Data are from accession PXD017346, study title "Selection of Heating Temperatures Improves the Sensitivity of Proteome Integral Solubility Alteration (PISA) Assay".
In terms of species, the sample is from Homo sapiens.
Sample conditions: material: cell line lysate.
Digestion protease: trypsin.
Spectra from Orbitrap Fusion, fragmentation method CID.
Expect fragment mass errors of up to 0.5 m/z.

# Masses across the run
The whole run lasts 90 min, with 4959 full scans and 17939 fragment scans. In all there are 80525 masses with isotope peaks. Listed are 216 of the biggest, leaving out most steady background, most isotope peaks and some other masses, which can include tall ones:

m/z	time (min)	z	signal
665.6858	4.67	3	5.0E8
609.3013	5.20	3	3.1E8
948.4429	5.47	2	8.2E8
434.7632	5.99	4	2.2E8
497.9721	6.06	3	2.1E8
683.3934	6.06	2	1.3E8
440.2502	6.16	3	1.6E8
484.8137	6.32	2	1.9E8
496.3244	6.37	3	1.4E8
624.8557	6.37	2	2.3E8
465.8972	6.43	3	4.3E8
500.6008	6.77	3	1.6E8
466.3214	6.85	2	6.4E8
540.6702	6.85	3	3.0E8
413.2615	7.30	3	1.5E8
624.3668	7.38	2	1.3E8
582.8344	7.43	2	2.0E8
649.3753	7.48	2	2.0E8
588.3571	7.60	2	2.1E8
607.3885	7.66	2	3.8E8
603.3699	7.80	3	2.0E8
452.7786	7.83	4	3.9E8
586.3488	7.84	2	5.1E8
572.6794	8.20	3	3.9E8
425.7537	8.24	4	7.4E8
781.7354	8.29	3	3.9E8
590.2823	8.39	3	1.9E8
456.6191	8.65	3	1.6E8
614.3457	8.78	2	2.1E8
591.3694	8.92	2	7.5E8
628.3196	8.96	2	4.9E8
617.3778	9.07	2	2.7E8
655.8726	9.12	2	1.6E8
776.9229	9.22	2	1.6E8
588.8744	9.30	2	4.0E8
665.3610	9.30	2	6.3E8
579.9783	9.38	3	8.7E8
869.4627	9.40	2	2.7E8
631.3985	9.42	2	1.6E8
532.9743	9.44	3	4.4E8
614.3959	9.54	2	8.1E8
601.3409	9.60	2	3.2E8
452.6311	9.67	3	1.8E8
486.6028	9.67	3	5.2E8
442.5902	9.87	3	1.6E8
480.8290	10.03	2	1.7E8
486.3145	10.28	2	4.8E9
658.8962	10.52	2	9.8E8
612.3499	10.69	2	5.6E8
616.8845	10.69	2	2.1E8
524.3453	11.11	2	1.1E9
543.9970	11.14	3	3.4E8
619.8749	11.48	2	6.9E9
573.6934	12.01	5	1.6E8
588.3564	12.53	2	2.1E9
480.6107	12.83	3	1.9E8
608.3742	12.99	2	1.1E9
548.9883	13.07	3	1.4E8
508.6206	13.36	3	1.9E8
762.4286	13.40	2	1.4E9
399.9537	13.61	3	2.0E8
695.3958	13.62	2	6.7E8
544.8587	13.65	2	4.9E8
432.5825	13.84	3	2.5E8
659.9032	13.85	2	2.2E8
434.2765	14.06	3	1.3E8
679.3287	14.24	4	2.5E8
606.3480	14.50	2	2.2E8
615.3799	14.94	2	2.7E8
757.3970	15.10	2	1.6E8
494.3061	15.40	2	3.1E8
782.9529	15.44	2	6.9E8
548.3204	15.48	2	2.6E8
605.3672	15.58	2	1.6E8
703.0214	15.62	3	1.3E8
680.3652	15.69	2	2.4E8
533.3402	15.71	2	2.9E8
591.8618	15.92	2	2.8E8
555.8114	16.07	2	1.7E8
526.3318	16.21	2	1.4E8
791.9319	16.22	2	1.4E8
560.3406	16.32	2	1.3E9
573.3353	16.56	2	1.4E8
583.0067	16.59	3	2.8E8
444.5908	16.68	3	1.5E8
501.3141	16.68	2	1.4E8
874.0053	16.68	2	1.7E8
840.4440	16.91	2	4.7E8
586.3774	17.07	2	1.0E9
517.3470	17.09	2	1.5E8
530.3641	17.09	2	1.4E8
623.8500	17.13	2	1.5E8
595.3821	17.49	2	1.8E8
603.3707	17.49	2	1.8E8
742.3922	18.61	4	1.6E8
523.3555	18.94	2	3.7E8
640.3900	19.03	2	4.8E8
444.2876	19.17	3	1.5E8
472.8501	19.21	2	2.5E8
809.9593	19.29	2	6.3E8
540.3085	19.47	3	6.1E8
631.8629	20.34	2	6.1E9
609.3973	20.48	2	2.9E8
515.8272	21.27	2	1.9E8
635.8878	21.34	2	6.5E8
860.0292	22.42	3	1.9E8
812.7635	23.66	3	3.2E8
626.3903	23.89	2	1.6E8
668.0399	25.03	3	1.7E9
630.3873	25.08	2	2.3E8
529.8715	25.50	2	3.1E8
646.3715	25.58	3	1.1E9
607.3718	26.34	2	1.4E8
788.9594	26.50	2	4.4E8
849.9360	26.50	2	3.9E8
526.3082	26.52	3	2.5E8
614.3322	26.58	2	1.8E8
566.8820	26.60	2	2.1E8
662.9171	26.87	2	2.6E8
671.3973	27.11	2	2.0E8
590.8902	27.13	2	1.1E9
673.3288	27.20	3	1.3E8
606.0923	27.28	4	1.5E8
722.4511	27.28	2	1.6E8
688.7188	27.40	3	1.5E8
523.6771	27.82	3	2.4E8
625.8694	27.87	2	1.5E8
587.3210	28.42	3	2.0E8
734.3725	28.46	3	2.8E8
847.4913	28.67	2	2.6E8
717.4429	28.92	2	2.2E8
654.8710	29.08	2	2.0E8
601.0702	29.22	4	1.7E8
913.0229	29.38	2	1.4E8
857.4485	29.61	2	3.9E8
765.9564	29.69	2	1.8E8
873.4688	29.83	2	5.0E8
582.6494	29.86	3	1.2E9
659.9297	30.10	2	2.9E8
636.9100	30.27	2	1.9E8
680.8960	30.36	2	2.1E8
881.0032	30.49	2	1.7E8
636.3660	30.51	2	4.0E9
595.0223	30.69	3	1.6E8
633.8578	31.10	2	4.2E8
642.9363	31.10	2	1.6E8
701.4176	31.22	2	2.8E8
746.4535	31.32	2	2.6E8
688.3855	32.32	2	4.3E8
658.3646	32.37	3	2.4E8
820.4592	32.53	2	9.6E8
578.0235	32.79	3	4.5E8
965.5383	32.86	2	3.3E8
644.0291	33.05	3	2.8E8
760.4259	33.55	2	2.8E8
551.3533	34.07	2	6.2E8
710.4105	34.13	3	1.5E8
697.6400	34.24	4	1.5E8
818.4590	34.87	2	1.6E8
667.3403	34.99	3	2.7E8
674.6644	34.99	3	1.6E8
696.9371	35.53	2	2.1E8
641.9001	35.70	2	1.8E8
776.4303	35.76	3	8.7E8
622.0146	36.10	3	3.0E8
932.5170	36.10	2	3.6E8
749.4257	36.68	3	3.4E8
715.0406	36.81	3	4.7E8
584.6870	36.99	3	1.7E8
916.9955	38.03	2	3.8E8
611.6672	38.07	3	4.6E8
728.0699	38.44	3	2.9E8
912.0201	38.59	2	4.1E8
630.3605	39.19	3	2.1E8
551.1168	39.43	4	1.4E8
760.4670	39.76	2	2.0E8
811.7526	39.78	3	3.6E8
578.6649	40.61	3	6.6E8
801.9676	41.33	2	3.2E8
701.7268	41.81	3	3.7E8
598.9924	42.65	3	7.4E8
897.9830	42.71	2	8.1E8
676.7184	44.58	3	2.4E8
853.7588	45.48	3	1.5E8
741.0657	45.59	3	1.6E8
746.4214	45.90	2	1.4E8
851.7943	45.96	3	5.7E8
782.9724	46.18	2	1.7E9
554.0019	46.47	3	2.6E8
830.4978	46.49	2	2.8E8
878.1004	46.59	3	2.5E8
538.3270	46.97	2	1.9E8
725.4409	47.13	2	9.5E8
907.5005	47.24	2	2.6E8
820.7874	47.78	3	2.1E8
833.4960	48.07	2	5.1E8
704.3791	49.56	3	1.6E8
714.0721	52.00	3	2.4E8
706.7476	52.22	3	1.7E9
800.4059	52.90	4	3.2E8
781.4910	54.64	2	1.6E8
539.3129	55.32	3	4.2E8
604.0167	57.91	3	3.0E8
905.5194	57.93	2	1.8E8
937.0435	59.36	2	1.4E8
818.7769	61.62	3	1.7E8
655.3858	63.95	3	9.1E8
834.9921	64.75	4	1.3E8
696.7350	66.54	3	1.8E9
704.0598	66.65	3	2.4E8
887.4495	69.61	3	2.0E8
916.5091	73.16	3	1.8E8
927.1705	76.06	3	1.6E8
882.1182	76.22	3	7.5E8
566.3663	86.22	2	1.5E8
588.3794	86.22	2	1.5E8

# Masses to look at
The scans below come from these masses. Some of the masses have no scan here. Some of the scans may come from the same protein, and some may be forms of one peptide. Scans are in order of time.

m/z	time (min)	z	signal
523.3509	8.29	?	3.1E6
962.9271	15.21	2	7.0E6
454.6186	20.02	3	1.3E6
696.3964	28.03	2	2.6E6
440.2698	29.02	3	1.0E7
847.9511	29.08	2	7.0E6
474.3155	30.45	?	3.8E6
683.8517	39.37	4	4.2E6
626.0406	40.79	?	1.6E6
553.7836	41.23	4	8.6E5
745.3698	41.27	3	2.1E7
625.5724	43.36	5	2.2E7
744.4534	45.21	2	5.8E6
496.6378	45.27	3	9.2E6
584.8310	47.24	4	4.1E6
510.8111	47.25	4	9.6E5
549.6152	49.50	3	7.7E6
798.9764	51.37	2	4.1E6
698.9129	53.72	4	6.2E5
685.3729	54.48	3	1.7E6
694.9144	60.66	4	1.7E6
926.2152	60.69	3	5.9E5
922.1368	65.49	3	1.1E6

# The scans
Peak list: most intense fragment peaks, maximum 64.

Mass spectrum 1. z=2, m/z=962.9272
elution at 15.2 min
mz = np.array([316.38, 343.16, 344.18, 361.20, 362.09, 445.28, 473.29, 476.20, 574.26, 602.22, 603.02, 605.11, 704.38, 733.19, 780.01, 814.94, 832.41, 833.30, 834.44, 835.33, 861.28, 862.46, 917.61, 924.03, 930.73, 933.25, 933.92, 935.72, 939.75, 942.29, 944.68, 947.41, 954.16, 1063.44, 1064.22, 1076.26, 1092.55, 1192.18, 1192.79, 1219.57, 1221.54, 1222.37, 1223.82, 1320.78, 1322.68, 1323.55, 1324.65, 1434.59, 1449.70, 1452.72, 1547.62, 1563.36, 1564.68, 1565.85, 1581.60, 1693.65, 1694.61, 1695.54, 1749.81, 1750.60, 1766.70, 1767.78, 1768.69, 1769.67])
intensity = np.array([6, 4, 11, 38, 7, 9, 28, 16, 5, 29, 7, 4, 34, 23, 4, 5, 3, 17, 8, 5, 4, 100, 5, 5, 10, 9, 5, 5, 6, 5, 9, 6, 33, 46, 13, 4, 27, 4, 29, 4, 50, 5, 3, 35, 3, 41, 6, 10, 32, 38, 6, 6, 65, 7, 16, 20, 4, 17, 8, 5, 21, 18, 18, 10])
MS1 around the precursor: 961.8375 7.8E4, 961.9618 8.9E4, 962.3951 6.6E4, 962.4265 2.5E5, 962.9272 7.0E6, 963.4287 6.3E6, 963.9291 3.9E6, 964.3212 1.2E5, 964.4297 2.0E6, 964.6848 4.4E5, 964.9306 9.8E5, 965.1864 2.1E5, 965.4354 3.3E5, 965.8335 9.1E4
Best hit: (+229.16)-NEEMEVMEVEDEGR, very strong
From: Microfibrillar-associated protein 1 (MFAP1, P55081)
Fragment ions:
- y3, 361.20
- y4, 476.20
- y6, 704.38
- y7, 833.30
- y9, 1063.44
- y11, 1323.55
- y12, 1452.72
- y13, 1581.60
- b1, 344.18
- b2, 473.29
- b3, 602.22
- b4, 733.19
- b5, 862.46
- b7, 1092.55
- b8, 1221.54
- b9, 1320.78
- b10, 1449.70
- b11, 1564.68
- b12, 1693.65
- y3-H2O, 343.16
- y8-NH3, 947.41
- y12-H2O, 1434.59
- b11-NH3, 1547.62
- a2, 445.28
- a3, 574.26
- p-H2O 2+, 954.16
- y3 13C, 362.09
- b8 13C, 1222.37
- y11 13C, 1324.65
- b11 13C, 1565.85
- b12 13C, 1694.61

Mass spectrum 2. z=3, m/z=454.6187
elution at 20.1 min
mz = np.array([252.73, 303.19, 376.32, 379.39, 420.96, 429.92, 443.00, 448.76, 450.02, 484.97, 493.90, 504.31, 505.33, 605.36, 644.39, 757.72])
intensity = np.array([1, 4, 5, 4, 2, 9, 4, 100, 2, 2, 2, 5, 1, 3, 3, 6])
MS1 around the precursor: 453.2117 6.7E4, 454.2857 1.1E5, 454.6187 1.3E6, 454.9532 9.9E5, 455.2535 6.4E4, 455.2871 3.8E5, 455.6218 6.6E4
Best hit: (+229.16)-DVSLLTQK(+229.16), very strong
From: Carboxymethylenebutenolidase homolog (CMBL, Q96DG6)
Fragment ions:
- y1, 376.32
- y2, 504.31
- y3, 605.36
- y3 2+, 303.19
- b4, 644.39
- b5 2+, 379.39
- b6 2+, 429.92
- b6-H2O 2+, 420.96
- b7-H2O 2+, 484.97
- p-H2O 3+, 448.76
- y2 13C, 505.33

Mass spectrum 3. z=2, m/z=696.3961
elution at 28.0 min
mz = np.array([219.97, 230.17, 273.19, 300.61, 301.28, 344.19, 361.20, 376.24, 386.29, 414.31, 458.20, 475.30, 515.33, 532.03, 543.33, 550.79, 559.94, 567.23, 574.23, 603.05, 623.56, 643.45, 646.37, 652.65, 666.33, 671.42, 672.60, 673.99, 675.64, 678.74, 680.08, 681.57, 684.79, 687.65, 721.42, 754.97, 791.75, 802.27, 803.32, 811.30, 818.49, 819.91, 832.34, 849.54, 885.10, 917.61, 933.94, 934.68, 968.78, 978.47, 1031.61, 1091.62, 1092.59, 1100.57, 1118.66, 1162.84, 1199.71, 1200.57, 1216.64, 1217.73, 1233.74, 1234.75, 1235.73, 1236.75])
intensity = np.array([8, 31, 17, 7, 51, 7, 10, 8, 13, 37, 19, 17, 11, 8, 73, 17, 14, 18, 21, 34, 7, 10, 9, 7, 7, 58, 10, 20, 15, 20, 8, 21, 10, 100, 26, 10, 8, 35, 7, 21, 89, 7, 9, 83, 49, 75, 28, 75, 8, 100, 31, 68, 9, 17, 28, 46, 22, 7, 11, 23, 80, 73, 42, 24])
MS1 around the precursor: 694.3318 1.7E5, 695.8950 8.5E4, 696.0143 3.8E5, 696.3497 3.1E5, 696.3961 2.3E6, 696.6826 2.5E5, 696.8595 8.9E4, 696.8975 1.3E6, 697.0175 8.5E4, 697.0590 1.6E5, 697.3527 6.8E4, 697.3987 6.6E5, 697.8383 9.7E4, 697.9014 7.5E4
Best hit: (+229.16)-ALEQFVNSVR, very strong
From: COP9 signalosome complex subunit 3 (COPS3, Q9UNS2)
Fragment ions:
- y3, 361.20
- y4, 475.30
- y5, 574.23
- y6, 721.42
- y7, 849.54
- y8, 978.47
- y9, 1091.62
- b1, 301.28
- b2, 414.31
- b3, 543.33
- b4, 671.42
- b5, 818.49
- b6, 917.61
- b7, 1031.61
- b8, 1118.66
- b9, 1217.73
- y3-NH3, 344.19
- y4-NH3, 458.20
- b8-H2O, 1100.57
- b9-H2O, 1199.71
- a1, 273.19
- a2, 386.29
- a3, 515.33
- a4, 643.45
- p-H2O 2+, 687.65
- b4 13C, 672.60
- y9 13C, 1092.59
- b9-H2O 13C, 1200.57

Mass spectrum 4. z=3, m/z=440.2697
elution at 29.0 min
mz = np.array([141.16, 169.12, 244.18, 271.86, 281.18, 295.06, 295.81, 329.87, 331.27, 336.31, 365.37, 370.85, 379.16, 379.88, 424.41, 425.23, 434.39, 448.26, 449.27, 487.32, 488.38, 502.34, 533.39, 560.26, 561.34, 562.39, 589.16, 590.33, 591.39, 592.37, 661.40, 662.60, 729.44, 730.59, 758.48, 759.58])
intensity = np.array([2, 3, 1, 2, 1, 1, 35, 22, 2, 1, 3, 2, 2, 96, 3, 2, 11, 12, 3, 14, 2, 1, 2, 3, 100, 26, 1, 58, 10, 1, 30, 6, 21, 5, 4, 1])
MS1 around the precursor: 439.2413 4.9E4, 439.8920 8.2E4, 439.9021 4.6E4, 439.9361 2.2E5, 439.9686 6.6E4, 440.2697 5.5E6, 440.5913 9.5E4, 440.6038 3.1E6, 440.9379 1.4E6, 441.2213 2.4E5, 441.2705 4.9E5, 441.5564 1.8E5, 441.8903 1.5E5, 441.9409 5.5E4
Best hit: (+229.16)-AFLPAMT(-18.01)K(+229.16), strong
From: Estradiol 17-beta-dehydrogenase 11 (HSD17B11, Q8NBQ5)
Fragment ions:
- y3, 590.33
- y3 2+, 295.81
- y4, 661.40
- y5, 758.48
- y5 2+, 379.88
- b2, 448.26
- b3, 561.34
- b4 2+, 329.87
- b5, 729.44
- b5 2+, 365.37
- a3, 533.39
- p-H2O 3+, 434.39
- b2 13C, 449.27
- b3 13C, 562.39
- y3 13C, 591.39
- b5 13C, 730.59
- y5 13C, 759.58

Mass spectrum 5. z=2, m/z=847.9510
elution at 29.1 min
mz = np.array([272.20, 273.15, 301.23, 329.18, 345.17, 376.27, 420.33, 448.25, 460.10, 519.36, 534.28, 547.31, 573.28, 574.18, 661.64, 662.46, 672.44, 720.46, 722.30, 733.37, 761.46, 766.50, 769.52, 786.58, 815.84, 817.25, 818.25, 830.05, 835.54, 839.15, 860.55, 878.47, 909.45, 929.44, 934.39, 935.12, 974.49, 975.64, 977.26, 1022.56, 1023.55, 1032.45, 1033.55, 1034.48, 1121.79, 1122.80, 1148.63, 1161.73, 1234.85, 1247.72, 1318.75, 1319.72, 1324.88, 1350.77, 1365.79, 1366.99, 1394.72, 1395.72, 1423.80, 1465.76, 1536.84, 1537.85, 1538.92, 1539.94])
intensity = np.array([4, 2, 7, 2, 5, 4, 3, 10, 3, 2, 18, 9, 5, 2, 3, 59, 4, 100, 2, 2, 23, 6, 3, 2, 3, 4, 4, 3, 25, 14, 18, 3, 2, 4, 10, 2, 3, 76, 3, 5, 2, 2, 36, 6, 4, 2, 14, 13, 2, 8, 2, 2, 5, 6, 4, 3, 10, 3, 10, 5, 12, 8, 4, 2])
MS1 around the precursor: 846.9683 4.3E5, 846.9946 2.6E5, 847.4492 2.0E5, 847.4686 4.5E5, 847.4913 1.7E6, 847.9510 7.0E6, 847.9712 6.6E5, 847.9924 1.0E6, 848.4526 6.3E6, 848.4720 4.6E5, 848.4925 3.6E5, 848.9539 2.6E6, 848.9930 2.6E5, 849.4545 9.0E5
Best hit: (+229.16)-AFVDVVN(+0.98)GEYVPR, very strong
From: Unconventional prefoldin RPB5 interactor 1 (URI1, O94763)
Fragment ions:
- y2, 272.20
- y4, 534.28
- y6, 720.46
- y7, 835.54
- y8, 934.39
- y9, 1033.55
- y10, 1148.63
- y11, 1247.72
- y12, 1394.72
- b1, 301.23
- b2, 448.25
- b3, 547.31
- b4, 662.46
- b5, 761.46
- b6, 860.55
- b7, 975.64
- b9, 1161.73
- b11, 1423.80
- a2, 420.33
- a3, 519.36
- p-H2O 2+, 839.15
- y9 13C, 1034.48
- y12 13C, 1395.72

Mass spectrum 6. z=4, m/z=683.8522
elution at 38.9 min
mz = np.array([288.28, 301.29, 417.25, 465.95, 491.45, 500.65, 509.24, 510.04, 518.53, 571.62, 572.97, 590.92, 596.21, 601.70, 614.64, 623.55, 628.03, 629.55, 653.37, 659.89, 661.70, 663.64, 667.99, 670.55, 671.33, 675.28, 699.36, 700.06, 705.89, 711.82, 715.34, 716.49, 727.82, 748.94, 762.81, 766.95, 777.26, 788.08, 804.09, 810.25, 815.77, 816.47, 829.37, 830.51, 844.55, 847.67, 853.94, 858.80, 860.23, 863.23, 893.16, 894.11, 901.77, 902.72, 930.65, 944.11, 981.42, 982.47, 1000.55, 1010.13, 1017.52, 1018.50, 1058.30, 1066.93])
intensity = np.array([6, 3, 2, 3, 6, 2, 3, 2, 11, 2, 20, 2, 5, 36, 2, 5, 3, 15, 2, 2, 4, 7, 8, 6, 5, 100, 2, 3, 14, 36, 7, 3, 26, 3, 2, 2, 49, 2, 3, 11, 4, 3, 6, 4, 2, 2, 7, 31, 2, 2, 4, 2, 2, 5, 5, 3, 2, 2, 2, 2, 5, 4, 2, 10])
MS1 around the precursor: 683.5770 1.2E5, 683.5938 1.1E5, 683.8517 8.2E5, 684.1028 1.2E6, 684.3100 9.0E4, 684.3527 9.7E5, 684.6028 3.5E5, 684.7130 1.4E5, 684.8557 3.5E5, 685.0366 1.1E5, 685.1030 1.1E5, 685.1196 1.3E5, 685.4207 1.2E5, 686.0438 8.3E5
Best hit: (+229.16)-PLSNAYHELAQVYSTNNPSELR, very strong
From: COP9 signalosome complex subunit 3 (COPS3, Q9UNS2)
Fragment ions:
- y2, 288.28
- y5, 601.70
- y5 2+, 301.29
- y6, 715.34
- y7, 829.37
- y8, 930.65
- y8 2+, 465.95
- y9, 1017.52
- b9 2+, 628.03
- b11 2+, 727.82
- b12 2+, 777.26
- b13 2+, 858.80
- b17 2+, 1066.93
- y6 13C, 716.49
- y9 13C, 1018.50

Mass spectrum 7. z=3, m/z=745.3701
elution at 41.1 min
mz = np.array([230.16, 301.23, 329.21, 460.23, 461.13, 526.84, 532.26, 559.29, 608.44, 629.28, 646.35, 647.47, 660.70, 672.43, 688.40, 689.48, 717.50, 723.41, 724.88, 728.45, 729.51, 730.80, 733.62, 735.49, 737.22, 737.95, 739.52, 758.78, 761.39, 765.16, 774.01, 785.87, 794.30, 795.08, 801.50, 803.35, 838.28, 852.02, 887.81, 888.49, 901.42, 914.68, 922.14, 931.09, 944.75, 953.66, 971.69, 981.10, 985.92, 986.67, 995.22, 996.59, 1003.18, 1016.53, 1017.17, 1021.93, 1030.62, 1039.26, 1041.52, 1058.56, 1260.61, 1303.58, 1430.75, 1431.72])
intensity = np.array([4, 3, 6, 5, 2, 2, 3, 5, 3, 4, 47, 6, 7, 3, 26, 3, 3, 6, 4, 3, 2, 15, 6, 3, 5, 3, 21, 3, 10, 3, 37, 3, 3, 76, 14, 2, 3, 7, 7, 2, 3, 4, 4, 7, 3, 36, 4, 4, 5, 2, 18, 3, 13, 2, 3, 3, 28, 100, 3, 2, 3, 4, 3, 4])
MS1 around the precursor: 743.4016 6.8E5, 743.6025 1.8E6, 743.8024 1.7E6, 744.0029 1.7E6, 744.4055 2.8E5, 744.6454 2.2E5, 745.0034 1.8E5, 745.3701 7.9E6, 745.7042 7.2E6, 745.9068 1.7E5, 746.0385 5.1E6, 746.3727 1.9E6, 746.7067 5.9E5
Best hit: (+229.16)-VMVELLGSYTEDNASQAR plus a sodium ion in place of a proton (+21.982 Da), site not determined, strong
From: Eukaryotic translation initiation factor 3 subunit M (EIF3M, Q7L2H7)
Fragment ions:
- y5, 532.26
- y6, 646.35
- y7, 761.39
- y12 2+, 660.70
- y13 2+, 717.50
- y14 2+, 774.01
- y17 2+, 953.66
- b1, 329.21
- b2, 460.23
- b3, 559.29
- b4, 688.40
- b5, 801.50
- b6, 914.68
- b7, 971.69
- b8, 1058.56
- b12 2+, 795.08
- b13 2+, 852.02
- b15 2+, 931.09
- b16 2+, 995.22
- y6-NH3, 629.28
- b11-H2O 2+, 728.45
- b12-H2O 2+, 785.87
- a1, 301.23
- b17 2+ or a8, 1030.62
- p-H2O 3+, 739.52
- y6 13C, 647.47
- b4 13C, 689.48

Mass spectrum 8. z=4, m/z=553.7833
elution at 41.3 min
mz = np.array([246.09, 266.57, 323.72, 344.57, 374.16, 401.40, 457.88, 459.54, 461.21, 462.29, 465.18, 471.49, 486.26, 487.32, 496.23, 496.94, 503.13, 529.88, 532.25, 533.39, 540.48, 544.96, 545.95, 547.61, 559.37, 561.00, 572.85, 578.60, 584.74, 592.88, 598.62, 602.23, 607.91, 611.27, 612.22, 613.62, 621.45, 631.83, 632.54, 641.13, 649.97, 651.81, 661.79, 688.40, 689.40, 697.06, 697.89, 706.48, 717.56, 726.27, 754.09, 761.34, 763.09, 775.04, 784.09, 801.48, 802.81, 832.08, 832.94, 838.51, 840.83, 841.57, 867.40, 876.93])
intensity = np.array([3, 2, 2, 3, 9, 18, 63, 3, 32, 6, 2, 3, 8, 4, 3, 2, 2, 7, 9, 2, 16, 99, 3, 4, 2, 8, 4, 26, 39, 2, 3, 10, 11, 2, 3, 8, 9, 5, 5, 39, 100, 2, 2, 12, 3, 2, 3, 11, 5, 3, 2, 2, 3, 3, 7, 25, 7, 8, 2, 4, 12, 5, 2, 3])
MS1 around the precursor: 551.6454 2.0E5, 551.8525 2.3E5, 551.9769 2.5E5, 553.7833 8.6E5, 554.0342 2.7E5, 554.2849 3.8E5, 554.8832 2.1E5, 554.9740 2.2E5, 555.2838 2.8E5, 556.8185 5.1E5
Compared with scan 7, this peptide measures about 21.98 Da lighter. Recurring here: that scan's b3, b4, b5, y5 and y7. Moved by the same mass, divided by the ion's charge: that scan's b13 2+ to 840.83, y12 2+ to 649.97, y13 2+ to 706.48.
Best hit: (+229.16)-VMVELLGSYTEDNASQAR, very strong
From: Eukaryotic translation initiation factor 3 subunit M (EIF3M, Q7L2H7)
Fragment ions:
- y2, 246.09
- y3, 374.16
- y4, 461.21
- y5, 532.25
- y7, 761.34
- y9 2+, 496.23
- y11 2+, 621.45
- y12 2+, 649.97
- y13 2+, 706.48
- b3, 559.37
- b4, 688.40
- b5, 801.48
- b5 2+, 401.40
- b6 2+, 457.88
- b7 2+, 486.26
- b13 2+, 840.83
- b9-H2O 2+, 602.23
- y4 13C, 462.29
- y5 13C, 533.39
- b4 13C, 689.40

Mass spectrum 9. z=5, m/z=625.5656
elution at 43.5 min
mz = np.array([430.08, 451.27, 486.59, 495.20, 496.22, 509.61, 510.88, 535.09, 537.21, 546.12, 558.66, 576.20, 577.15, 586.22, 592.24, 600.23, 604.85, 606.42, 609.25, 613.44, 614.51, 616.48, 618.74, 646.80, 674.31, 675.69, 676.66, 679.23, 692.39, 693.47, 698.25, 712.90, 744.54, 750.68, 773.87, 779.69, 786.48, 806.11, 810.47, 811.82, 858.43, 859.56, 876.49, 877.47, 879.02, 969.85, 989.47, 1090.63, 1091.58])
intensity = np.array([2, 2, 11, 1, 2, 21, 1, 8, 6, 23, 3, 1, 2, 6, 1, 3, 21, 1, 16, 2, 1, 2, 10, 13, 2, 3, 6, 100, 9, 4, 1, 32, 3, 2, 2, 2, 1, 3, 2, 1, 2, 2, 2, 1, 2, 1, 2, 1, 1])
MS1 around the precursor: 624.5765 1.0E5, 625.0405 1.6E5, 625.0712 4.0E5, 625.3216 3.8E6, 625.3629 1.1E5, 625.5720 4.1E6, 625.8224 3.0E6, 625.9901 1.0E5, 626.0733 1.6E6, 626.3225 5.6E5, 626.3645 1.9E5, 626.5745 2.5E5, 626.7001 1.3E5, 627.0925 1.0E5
Best hit: (+229.16)-EFVSPSLTPPPAIAHPALPTIPERK(+229.16), very strong
From: Unconventional prefoldin RPB5 interactor 1 (URI1, O94763)
Fragment ions:
- y16 3+, 646.80
- y17 3+, 679.23
- y18 3+, 712.90
- b4, 692.39
- b8 2+, 546.12
- b6-H2O, 858.43
- b4 13C, 693.47

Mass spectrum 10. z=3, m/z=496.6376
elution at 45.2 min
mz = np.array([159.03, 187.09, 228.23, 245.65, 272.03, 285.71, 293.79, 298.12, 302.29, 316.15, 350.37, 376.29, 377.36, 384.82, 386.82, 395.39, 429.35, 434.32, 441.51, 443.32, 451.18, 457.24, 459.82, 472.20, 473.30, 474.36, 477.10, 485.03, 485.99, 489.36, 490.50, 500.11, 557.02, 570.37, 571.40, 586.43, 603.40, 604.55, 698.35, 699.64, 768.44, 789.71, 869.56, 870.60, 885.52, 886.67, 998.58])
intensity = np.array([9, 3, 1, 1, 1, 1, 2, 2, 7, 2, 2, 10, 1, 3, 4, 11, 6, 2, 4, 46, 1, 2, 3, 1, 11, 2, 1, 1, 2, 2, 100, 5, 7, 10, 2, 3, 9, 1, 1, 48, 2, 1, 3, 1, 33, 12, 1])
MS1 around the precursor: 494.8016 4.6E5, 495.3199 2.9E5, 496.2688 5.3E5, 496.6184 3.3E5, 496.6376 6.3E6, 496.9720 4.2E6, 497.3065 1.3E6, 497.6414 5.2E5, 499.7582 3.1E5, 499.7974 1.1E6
Best hit: (+229.16)-NLIEWLNK(+229.16), very strong
From: Carboxymethylenebutenolidase homolog (CMBL, Q96DG6)
Fragment ions:
- y1, 376.29
- y3, 603.40
- y3 2+, 302.29
- y4 2+, 395.39
- y5 2+, 459.82
- b3, 570.37
- b4, 699.64
- b5, 885.52
- b5 2+, 443.32
- b6, 998.58
- b6 2+, 500.11
- b7 2+, 557.02
- y2-NH3, 473.30
- y3-NH3, 586.43
- a1, 316.15
- a2, 429.35
- W immonium, 159.03
- y1 13C, 377.36
- y2-NH3 13C, 474.36
- b3 13C, 571.40
- y3 13C, 604.55
- b5 13C, 886.67

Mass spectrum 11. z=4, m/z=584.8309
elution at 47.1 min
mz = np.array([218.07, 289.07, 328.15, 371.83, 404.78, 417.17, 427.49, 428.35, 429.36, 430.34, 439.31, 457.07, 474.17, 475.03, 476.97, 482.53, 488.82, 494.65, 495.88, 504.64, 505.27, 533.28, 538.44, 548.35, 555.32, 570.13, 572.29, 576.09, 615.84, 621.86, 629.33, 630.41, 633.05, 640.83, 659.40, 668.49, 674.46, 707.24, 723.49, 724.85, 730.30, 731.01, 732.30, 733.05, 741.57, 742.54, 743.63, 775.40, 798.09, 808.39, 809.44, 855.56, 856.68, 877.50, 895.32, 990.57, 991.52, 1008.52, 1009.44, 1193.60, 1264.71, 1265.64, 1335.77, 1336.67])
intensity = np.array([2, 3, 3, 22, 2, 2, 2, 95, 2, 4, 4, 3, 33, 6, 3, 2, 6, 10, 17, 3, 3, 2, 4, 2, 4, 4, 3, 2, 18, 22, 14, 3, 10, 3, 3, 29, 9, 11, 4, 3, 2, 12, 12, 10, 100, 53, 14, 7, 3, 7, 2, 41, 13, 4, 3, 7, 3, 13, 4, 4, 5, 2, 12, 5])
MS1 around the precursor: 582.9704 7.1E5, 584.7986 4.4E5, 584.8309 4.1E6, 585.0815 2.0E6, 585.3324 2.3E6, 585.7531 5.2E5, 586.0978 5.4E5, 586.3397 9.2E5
Best hit: (+229.16)-VTGAALIPPPGGTSLTSLGQAAQ, strong
From: NADH dehydrogenase [ubiquinone] 1 alpha subcomplex assembly factor 3 (NDUFAF3, Q9BU61)
Fragment ions:
- y2, 218.07
- y3, 289.07
- y4, 417.17
- y5, 474.17
- y7, 674.46
- y8, 775.40
- y16 2+, 741.57
- b2, 430.34
- b5, 629.33
- b6 2+, 371.83
- b7, 855.56
- b7 2+, 428.35
- b14 2+, 724.85
- b12-H2O 2+, 621.86
- y5 13C, 475.03
- b5 13C, 630.41
- b7 13C, 856.68

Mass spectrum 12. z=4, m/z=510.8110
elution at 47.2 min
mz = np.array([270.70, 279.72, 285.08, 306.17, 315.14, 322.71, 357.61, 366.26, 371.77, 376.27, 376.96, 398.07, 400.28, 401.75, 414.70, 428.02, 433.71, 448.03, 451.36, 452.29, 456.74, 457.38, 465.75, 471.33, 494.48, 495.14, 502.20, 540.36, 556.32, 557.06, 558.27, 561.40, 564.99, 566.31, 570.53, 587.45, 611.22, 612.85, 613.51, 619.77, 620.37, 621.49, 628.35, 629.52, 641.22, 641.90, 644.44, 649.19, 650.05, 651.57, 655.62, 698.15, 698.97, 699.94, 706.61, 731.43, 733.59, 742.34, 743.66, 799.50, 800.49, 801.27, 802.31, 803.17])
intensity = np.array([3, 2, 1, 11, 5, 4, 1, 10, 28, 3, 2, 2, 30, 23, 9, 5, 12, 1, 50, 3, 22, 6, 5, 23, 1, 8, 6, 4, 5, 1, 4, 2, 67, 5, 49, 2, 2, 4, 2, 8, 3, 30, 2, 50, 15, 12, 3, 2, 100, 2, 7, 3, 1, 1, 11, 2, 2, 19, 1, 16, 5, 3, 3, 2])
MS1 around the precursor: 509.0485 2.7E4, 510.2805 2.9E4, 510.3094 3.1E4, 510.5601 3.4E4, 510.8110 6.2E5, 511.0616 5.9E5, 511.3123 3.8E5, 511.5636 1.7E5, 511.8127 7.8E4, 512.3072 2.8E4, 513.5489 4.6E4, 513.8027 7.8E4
Best hit: (+229.16)-NLTALGLNLVASGGT(-18.01)AK(+229.16), strong
From: Bifunctional purine biosynthesis protein ATIC (ATIC, P31939)
Fragment ions:
- y1, 376.27
- y4, 587.45
- y5, 644.44
- y6, 731.43
- y6 2+, 366.26
- y7 2+, 401.75
- y8 2+, 451.36
- y10 2+, 564.99
- y11 2+, 621.49
- y12 2+, 650.05
- y13 2+, 706.61
- b2, 457.38
- b3, 558.27
- b4, 629.52
- b5 2+, 371.77
- b6, 799.50
- b9 2+, 570.53
- b10 2+, 619.77
- b11 2+, 655.62
- b3-H2O, 540.36
- y14 2+ or b5, 742.34
- b6 13C, 800.49

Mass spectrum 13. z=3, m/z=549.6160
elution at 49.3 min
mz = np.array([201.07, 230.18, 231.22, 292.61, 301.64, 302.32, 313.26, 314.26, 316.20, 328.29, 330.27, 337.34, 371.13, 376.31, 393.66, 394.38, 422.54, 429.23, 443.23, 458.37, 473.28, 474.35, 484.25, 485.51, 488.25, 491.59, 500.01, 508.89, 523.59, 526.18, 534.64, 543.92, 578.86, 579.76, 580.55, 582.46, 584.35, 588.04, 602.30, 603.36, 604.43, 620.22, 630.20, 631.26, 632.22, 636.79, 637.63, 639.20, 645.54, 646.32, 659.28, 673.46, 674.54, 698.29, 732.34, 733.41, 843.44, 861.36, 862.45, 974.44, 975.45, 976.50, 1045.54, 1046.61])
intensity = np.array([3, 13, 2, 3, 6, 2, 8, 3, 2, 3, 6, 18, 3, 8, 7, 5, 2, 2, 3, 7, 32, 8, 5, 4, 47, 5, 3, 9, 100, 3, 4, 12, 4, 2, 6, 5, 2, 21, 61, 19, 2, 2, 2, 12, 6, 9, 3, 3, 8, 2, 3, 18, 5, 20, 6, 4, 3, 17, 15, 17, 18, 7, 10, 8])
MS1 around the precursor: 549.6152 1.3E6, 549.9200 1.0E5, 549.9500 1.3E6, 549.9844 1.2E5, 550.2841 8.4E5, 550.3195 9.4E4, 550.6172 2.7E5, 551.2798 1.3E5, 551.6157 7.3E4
Best hit: RRSSDEDAAGEPK(+229.16), strong
From: DNA-directed RNA polymerase III subunit RPC3 (POLR3C, Q9BUI4)
Fragment ions:
- y1, 376.31
- y2, 473.28
- b2, 313.26
- b11 2+, 588.04
- y8 2+ or b10 2+, 523.59
- b5 or y3, 602.30
- y8 or b10, 1045.54
- p-H2O 3+, 543.92
- y2 13C, 474.35

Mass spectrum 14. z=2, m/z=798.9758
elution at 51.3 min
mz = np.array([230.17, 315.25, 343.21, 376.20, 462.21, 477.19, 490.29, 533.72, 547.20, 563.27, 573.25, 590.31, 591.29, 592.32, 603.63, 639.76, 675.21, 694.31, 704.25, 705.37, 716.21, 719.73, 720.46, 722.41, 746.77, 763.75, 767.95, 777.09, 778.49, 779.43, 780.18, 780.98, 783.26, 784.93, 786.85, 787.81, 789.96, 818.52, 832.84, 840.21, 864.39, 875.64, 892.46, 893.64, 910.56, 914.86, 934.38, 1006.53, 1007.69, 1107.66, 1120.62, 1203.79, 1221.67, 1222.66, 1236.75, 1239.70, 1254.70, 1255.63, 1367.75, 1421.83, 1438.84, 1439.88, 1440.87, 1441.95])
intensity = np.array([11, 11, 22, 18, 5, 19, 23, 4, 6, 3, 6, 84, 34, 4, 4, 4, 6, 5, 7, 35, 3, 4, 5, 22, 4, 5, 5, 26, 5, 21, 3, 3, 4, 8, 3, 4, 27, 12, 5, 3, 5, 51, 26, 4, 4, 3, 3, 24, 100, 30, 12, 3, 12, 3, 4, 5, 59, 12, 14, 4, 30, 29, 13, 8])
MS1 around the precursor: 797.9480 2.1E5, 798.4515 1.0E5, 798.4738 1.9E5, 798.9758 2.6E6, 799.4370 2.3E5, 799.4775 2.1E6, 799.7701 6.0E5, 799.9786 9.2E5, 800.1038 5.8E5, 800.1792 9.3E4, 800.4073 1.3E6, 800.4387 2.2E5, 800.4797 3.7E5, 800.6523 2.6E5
Best hit: (+229.16)-IFTMGIDLTK(+229.16), very strong
From: DNA-directed RNA polymerase I subunit RPA2 (POLR1B, Q9H9Y6)
Fragment ions:
- y1, 376.20
- y2, 477.19
- y3, 590.31
- y4, 705.37
- y5, 818.52
- y6, 875.64
- y7, 1006.53
- y8, 1107.66
- y9, 1254.70
- b1, 343.21
- b2, 490.29
- b4, 722.41
- b5, 779.43
- b6, 892.46
- b7, 1007.69
- b8, 1120.62
- b9, 1221.67
- y9-H2O, 1236.75
- b3-H2O, 573.25
- b4-H2O, 704.25
- b9-H2O, 1203.79
- a1, 315.25
- a2, 462.21
- a3, 563.27
- a4, 694.31
- p-H2O 2+, 789.96
- b6 13C, 893.64
- b9 13C, 1222.66
- y9 13C, 1255.63

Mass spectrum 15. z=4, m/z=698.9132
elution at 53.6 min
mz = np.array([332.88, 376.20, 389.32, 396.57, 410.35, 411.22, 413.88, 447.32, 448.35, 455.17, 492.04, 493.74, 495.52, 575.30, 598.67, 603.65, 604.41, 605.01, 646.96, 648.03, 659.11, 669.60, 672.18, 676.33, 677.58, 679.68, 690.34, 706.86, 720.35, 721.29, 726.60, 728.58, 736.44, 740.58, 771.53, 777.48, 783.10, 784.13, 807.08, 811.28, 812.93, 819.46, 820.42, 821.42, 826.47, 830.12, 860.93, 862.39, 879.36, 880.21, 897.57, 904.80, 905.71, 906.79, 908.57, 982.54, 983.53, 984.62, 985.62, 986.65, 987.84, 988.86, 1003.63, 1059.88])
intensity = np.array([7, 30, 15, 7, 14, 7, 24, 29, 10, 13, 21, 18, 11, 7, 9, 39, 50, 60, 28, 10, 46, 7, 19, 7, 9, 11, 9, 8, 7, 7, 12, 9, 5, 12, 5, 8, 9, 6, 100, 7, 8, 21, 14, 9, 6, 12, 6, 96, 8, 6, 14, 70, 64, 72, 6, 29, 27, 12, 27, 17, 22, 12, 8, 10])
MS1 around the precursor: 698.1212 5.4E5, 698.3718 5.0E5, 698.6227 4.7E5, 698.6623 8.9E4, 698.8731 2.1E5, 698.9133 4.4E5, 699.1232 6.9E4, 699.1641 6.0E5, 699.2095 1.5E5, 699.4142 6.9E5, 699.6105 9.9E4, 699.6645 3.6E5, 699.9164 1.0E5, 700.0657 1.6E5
Best hit: (+229.16)-VM(+15.99)MLVYPEELK(+229.16)PVLTQAK(+229.16), weak / (+229.16)-VMM(+15.99)LVYPEELK(+229.16)PVLTQAK(+229.16), weak
From: Telomere-associated protein RIF1 (RIF1, Q5UIP0)
Fragment ions (top candidate):
- y1, 376.20
- y2, 447.32
- y3, 575.30
- y4, 676.33
- y7, 985.62
- y8 2+, 672.18
- y9 2+, 728.58
- y12 3+, 604.41
- y13 2+, 987.84
- y13 3+, 659.11
- b4, 720.35
- b5, 819.46
- b6, 982.54
- b11 2+, 904.80
- y5-H2O, 771.53
- y2 13C, 448.35
- b5 13C, 820.42
- y7 13C, 986.65

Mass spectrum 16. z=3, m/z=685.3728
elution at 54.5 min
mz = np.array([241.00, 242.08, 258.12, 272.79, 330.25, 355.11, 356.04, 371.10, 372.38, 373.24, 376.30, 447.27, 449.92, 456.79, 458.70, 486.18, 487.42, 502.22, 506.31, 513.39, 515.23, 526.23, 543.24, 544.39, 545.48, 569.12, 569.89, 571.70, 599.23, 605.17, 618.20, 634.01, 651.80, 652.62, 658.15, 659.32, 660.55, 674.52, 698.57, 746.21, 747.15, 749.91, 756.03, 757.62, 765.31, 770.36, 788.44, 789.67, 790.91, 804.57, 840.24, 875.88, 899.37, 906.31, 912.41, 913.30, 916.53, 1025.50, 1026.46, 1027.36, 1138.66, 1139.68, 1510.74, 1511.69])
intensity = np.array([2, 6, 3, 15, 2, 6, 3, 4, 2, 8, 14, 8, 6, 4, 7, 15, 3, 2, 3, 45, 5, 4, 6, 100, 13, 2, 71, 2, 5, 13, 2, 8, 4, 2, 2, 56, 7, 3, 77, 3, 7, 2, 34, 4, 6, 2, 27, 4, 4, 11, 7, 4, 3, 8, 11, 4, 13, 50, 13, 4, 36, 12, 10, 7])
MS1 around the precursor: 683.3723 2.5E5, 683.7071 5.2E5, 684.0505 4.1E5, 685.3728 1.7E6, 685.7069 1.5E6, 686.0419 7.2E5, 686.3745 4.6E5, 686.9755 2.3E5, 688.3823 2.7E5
Best hit: (+229.16)-EFVC(+57.02)FLLQEDPAK(+229.16), very strong
From: Triple functional domain protein (TRIO, O75962)
Fragment ions:
- y1, 376.30
- y2, 447.27
- y3, 544.39
- y3 2+, 272.79
- y4, 659.32
- y4 2+, 330.25
- y5, 788.44
- y6, 916.53
- y6 2+, 458.70
- y7 2+, 515.23
- b2, 506.31
- b3, 605.17
- b4, 765.31
- b5, 912.41
- b6, 1025.50
- b6 2+, 513.39
- b7, 1138.66
- b7 2+, 569.89
- b8 2+, 634.01
- b9 2+, 698.57
- b10, 1510.74
- b10 2+, 756.03
- b11 2+, 804.57
- y5-H2O, 770.36
- y3 13C, 545.48
- b5 13C, 913.30
- b6 13C, 1026.46
- b7 13C, 1139.68
- b10 13C, 1511.69

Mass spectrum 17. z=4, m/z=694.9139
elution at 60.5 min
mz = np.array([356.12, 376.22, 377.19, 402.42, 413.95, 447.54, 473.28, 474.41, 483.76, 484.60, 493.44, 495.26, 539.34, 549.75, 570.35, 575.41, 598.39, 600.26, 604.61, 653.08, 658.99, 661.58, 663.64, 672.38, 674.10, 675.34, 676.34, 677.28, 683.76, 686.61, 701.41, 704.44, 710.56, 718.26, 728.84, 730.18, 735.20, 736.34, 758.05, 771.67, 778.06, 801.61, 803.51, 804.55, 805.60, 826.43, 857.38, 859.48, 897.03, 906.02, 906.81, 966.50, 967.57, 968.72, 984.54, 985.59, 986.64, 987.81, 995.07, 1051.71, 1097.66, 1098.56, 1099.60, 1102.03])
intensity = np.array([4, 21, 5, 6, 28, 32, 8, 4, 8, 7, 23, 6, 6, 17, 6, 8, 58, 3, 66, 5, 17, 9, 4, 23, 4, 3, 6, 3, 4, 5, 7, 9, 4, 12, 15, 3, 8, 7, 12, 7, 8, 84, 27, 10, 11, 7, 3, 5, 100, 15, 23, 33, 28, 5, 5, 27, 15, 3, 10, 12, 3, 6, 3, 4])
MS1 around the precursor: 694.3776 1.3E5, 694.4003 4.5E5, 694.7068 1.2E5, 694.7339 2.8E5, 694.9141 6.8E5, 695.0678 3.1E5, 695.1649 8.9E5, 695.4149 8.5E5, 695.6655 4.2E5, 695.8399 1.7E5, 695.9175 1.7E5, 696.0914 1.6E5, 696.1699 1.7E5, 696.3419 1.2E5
Best hit: (+229.16)-VMMLVYPEELK(+229.16)PVLTQAK(+229.16), very strong
From: Telomere-associated protein RIF1 (RIF1, Q5UIP0)
Fragment ions:
- y1, 376.22
- y3, 575.41
- y7, 985.59
- y7 2+, 493.44
- y9 2+, 728.84
- y12 2+, 906.02
- y12 3+, 604.61
- y13 3+, 658.99
- b4, 704.44
- b5, 803.51
- b6, 966.50
- b6 2+, 483.76
- b9 2+, 661.58
- b10 2+, 718.26
- y1 13C, 377.19
- b5 13C, 804.55
- y7 13C, 986.64

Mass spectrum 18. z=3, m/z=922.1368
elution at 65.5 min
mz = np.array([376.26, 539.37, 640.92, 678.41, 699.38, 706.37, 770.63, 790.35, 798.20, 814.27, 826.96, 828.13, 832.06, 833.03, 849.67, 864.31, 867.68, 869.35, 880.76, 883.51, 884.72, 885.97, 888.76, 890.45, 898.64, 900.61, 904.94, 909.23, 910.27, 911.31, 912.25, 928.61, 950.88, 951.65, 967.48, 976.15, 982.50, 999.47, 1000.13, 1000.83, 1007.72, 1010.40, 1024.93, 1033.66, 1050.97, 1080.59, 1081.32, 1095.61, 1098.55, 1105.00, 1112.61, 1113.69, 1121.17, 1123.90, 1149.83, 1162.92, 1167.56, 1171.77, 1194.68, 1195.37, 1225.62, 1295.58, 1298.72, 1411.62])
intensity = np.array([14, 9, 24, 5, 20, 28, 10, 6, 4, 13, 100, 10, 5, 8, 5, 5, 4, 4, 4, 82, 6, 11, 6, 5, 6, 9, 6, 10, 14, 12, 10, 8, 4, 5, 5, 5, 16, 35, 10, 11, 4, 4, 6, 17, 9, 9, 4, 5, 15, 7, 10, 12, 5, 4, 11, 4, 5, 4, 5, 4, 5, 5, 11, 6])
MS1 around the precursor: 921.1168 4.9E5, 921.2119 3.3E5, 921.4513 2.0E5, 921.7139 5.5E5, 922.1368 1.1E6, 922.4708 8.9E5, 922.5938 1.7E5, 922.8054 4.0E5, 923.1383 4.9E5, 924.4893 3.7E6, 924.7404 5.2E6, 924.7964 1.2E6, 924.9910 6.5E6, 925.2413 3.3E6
Best hit: (+229.16)-METSGESFSLLQLIANDC(+57.02)YK(+229.16), very strong
From: Intraflagellar transport protein 56 (IFT56, A0AVF1)
Fragment ions:
- y1, 376.26
- y2, 539.37
- y3, 699.38
- y4, 814.27
- y5, 928.61
- y6, 999.47
- y7, 1112.61
- y8, 1225.62
- y11 2+, 790.35
- b4, 678.41
- b6, 864.31
- b8, 1098.55
- b10, 1298.72
- b11, 1411.62
- b11 2+, 706.37
- b12 2+, 770.63
- b13 2+, 826.96
- b14 2+, 883.51
- b16 2+, 976.15
- b17 2+, 1033.66
- b18 2+, 1113.69
- y6-NH3, 982.50
- y7-NH3, 1095.61
- y13-H2O 2+, 898.64
- b8-H2O, 1080.59
- b9-H2O, 1167.56
- b10-H2O 2+, 640.92

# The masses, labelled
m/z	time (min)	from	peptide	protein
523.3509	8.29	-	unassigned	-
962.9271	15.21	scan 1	(+229.16)-NEEMEVMEVEDEGR	MFAP1
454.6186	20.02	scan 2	(+229.16)-DVSLLTQK(+229.16)	CMBL
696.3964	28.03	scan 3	(+229.16)-ALEQFVNSVR	COPS3
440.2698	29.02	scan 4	(+229.16)-AFLPAMT(-18.01)K(+229.16)	HSD17B11
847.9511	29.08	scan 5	(+229.16)-AFVDVVN(+0.98)GEYVPR	URI1
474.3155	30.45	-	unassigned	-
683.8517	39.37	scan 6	(+229.16)-PLSNAYHELAQVYSTNNPSELR	COPS3
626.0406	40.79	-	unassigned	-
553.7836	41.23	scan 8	(+229.16)-VMVELLGSYTEDNASQAR	EIF3M
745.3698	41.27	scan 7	(+229.16)-VMVELLGSYTEDNASQAR with a sodium ion in place of a proton (+21.982 Da) (unlocalised)	EIF3M
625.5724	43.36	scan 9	(+229.16)-EFVSPSLTPPPAIAHPALPTIPERK(+229.16)	URI1
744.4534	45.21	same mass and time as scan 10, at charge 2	(+229.16)-NLIEWLNK(+229.16)	CMBL
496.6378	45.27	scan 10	(+229.16)-NLIEWLNK(+229.16)	CMBL
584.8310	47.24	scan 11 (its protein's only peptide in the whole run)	(+229.16)-VTGAALIPPPGGTSLTSLGQAAQ	NDUFAF3 (rests on one peptide)
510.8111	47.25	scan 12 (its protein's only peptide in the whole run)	(+229.16)-NLTALGLNLVASGGT(-18.01)AK(+229.16)	ATIC (rests on one peptide)
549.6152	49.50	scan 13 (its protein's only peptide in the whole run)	RRSSDEDAAGEPK(+229.16)	POLR3C (rests on one peptide)
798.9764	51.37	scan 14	(+229.16)-IFTMGIDLTK(+229.16)	POLR1B
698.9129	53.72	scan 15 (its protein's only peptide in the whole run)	(+229.16)-VM(+15.99)MLVYPEELK(+229.16)PVLTQAK(+229.16) (site uncertain)	RIF1 (rests on one peptide)
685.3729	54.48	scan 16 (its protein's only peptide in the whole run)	(+229.16)-EFVC(+57.02)FLLQEDPAK(+229.16)	TRIO (rests on one peptide)
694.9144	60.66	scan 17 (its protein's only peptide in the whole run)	(+229.16)-VMMLVYPEELK(+229.16)PVLTQAK(+229.16)	RIF1 (rests on one peptide)
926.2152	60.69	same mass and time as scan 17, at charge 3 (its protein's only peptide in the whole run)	(+229.16)-VMMLVYPEELK(+229.16)PVLTQAK(+229.16)	RIF1 (rests on one peptide)
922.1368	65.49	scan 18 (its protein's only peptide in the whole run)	(+229.16)-METSGESFSLLQLIANDC(+57.02)YK(+229.16)	IFT56 (rests on one peptide)

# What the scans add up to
- Scans 2 and 10: 2 peptides of Carboxymethylenebutenolidase homolog (CMBL, Q96DG6). These scans cover residues 186-193 and 236-243 of its 245 residues.
- Scans 3 and 6: 2 peptides of COP9 signalosome complex subunit 3 (COPS3, Q9UNS2). These scans cover residues 4-13 and 255-276 of its 423 residues.
- Scans 5 and 9: 2 peptides of Unconventional prefoldin RPB5 interactor 1 (URI1, O94763). These scans cover residues 394-406 and 485-509 of its 535 residues.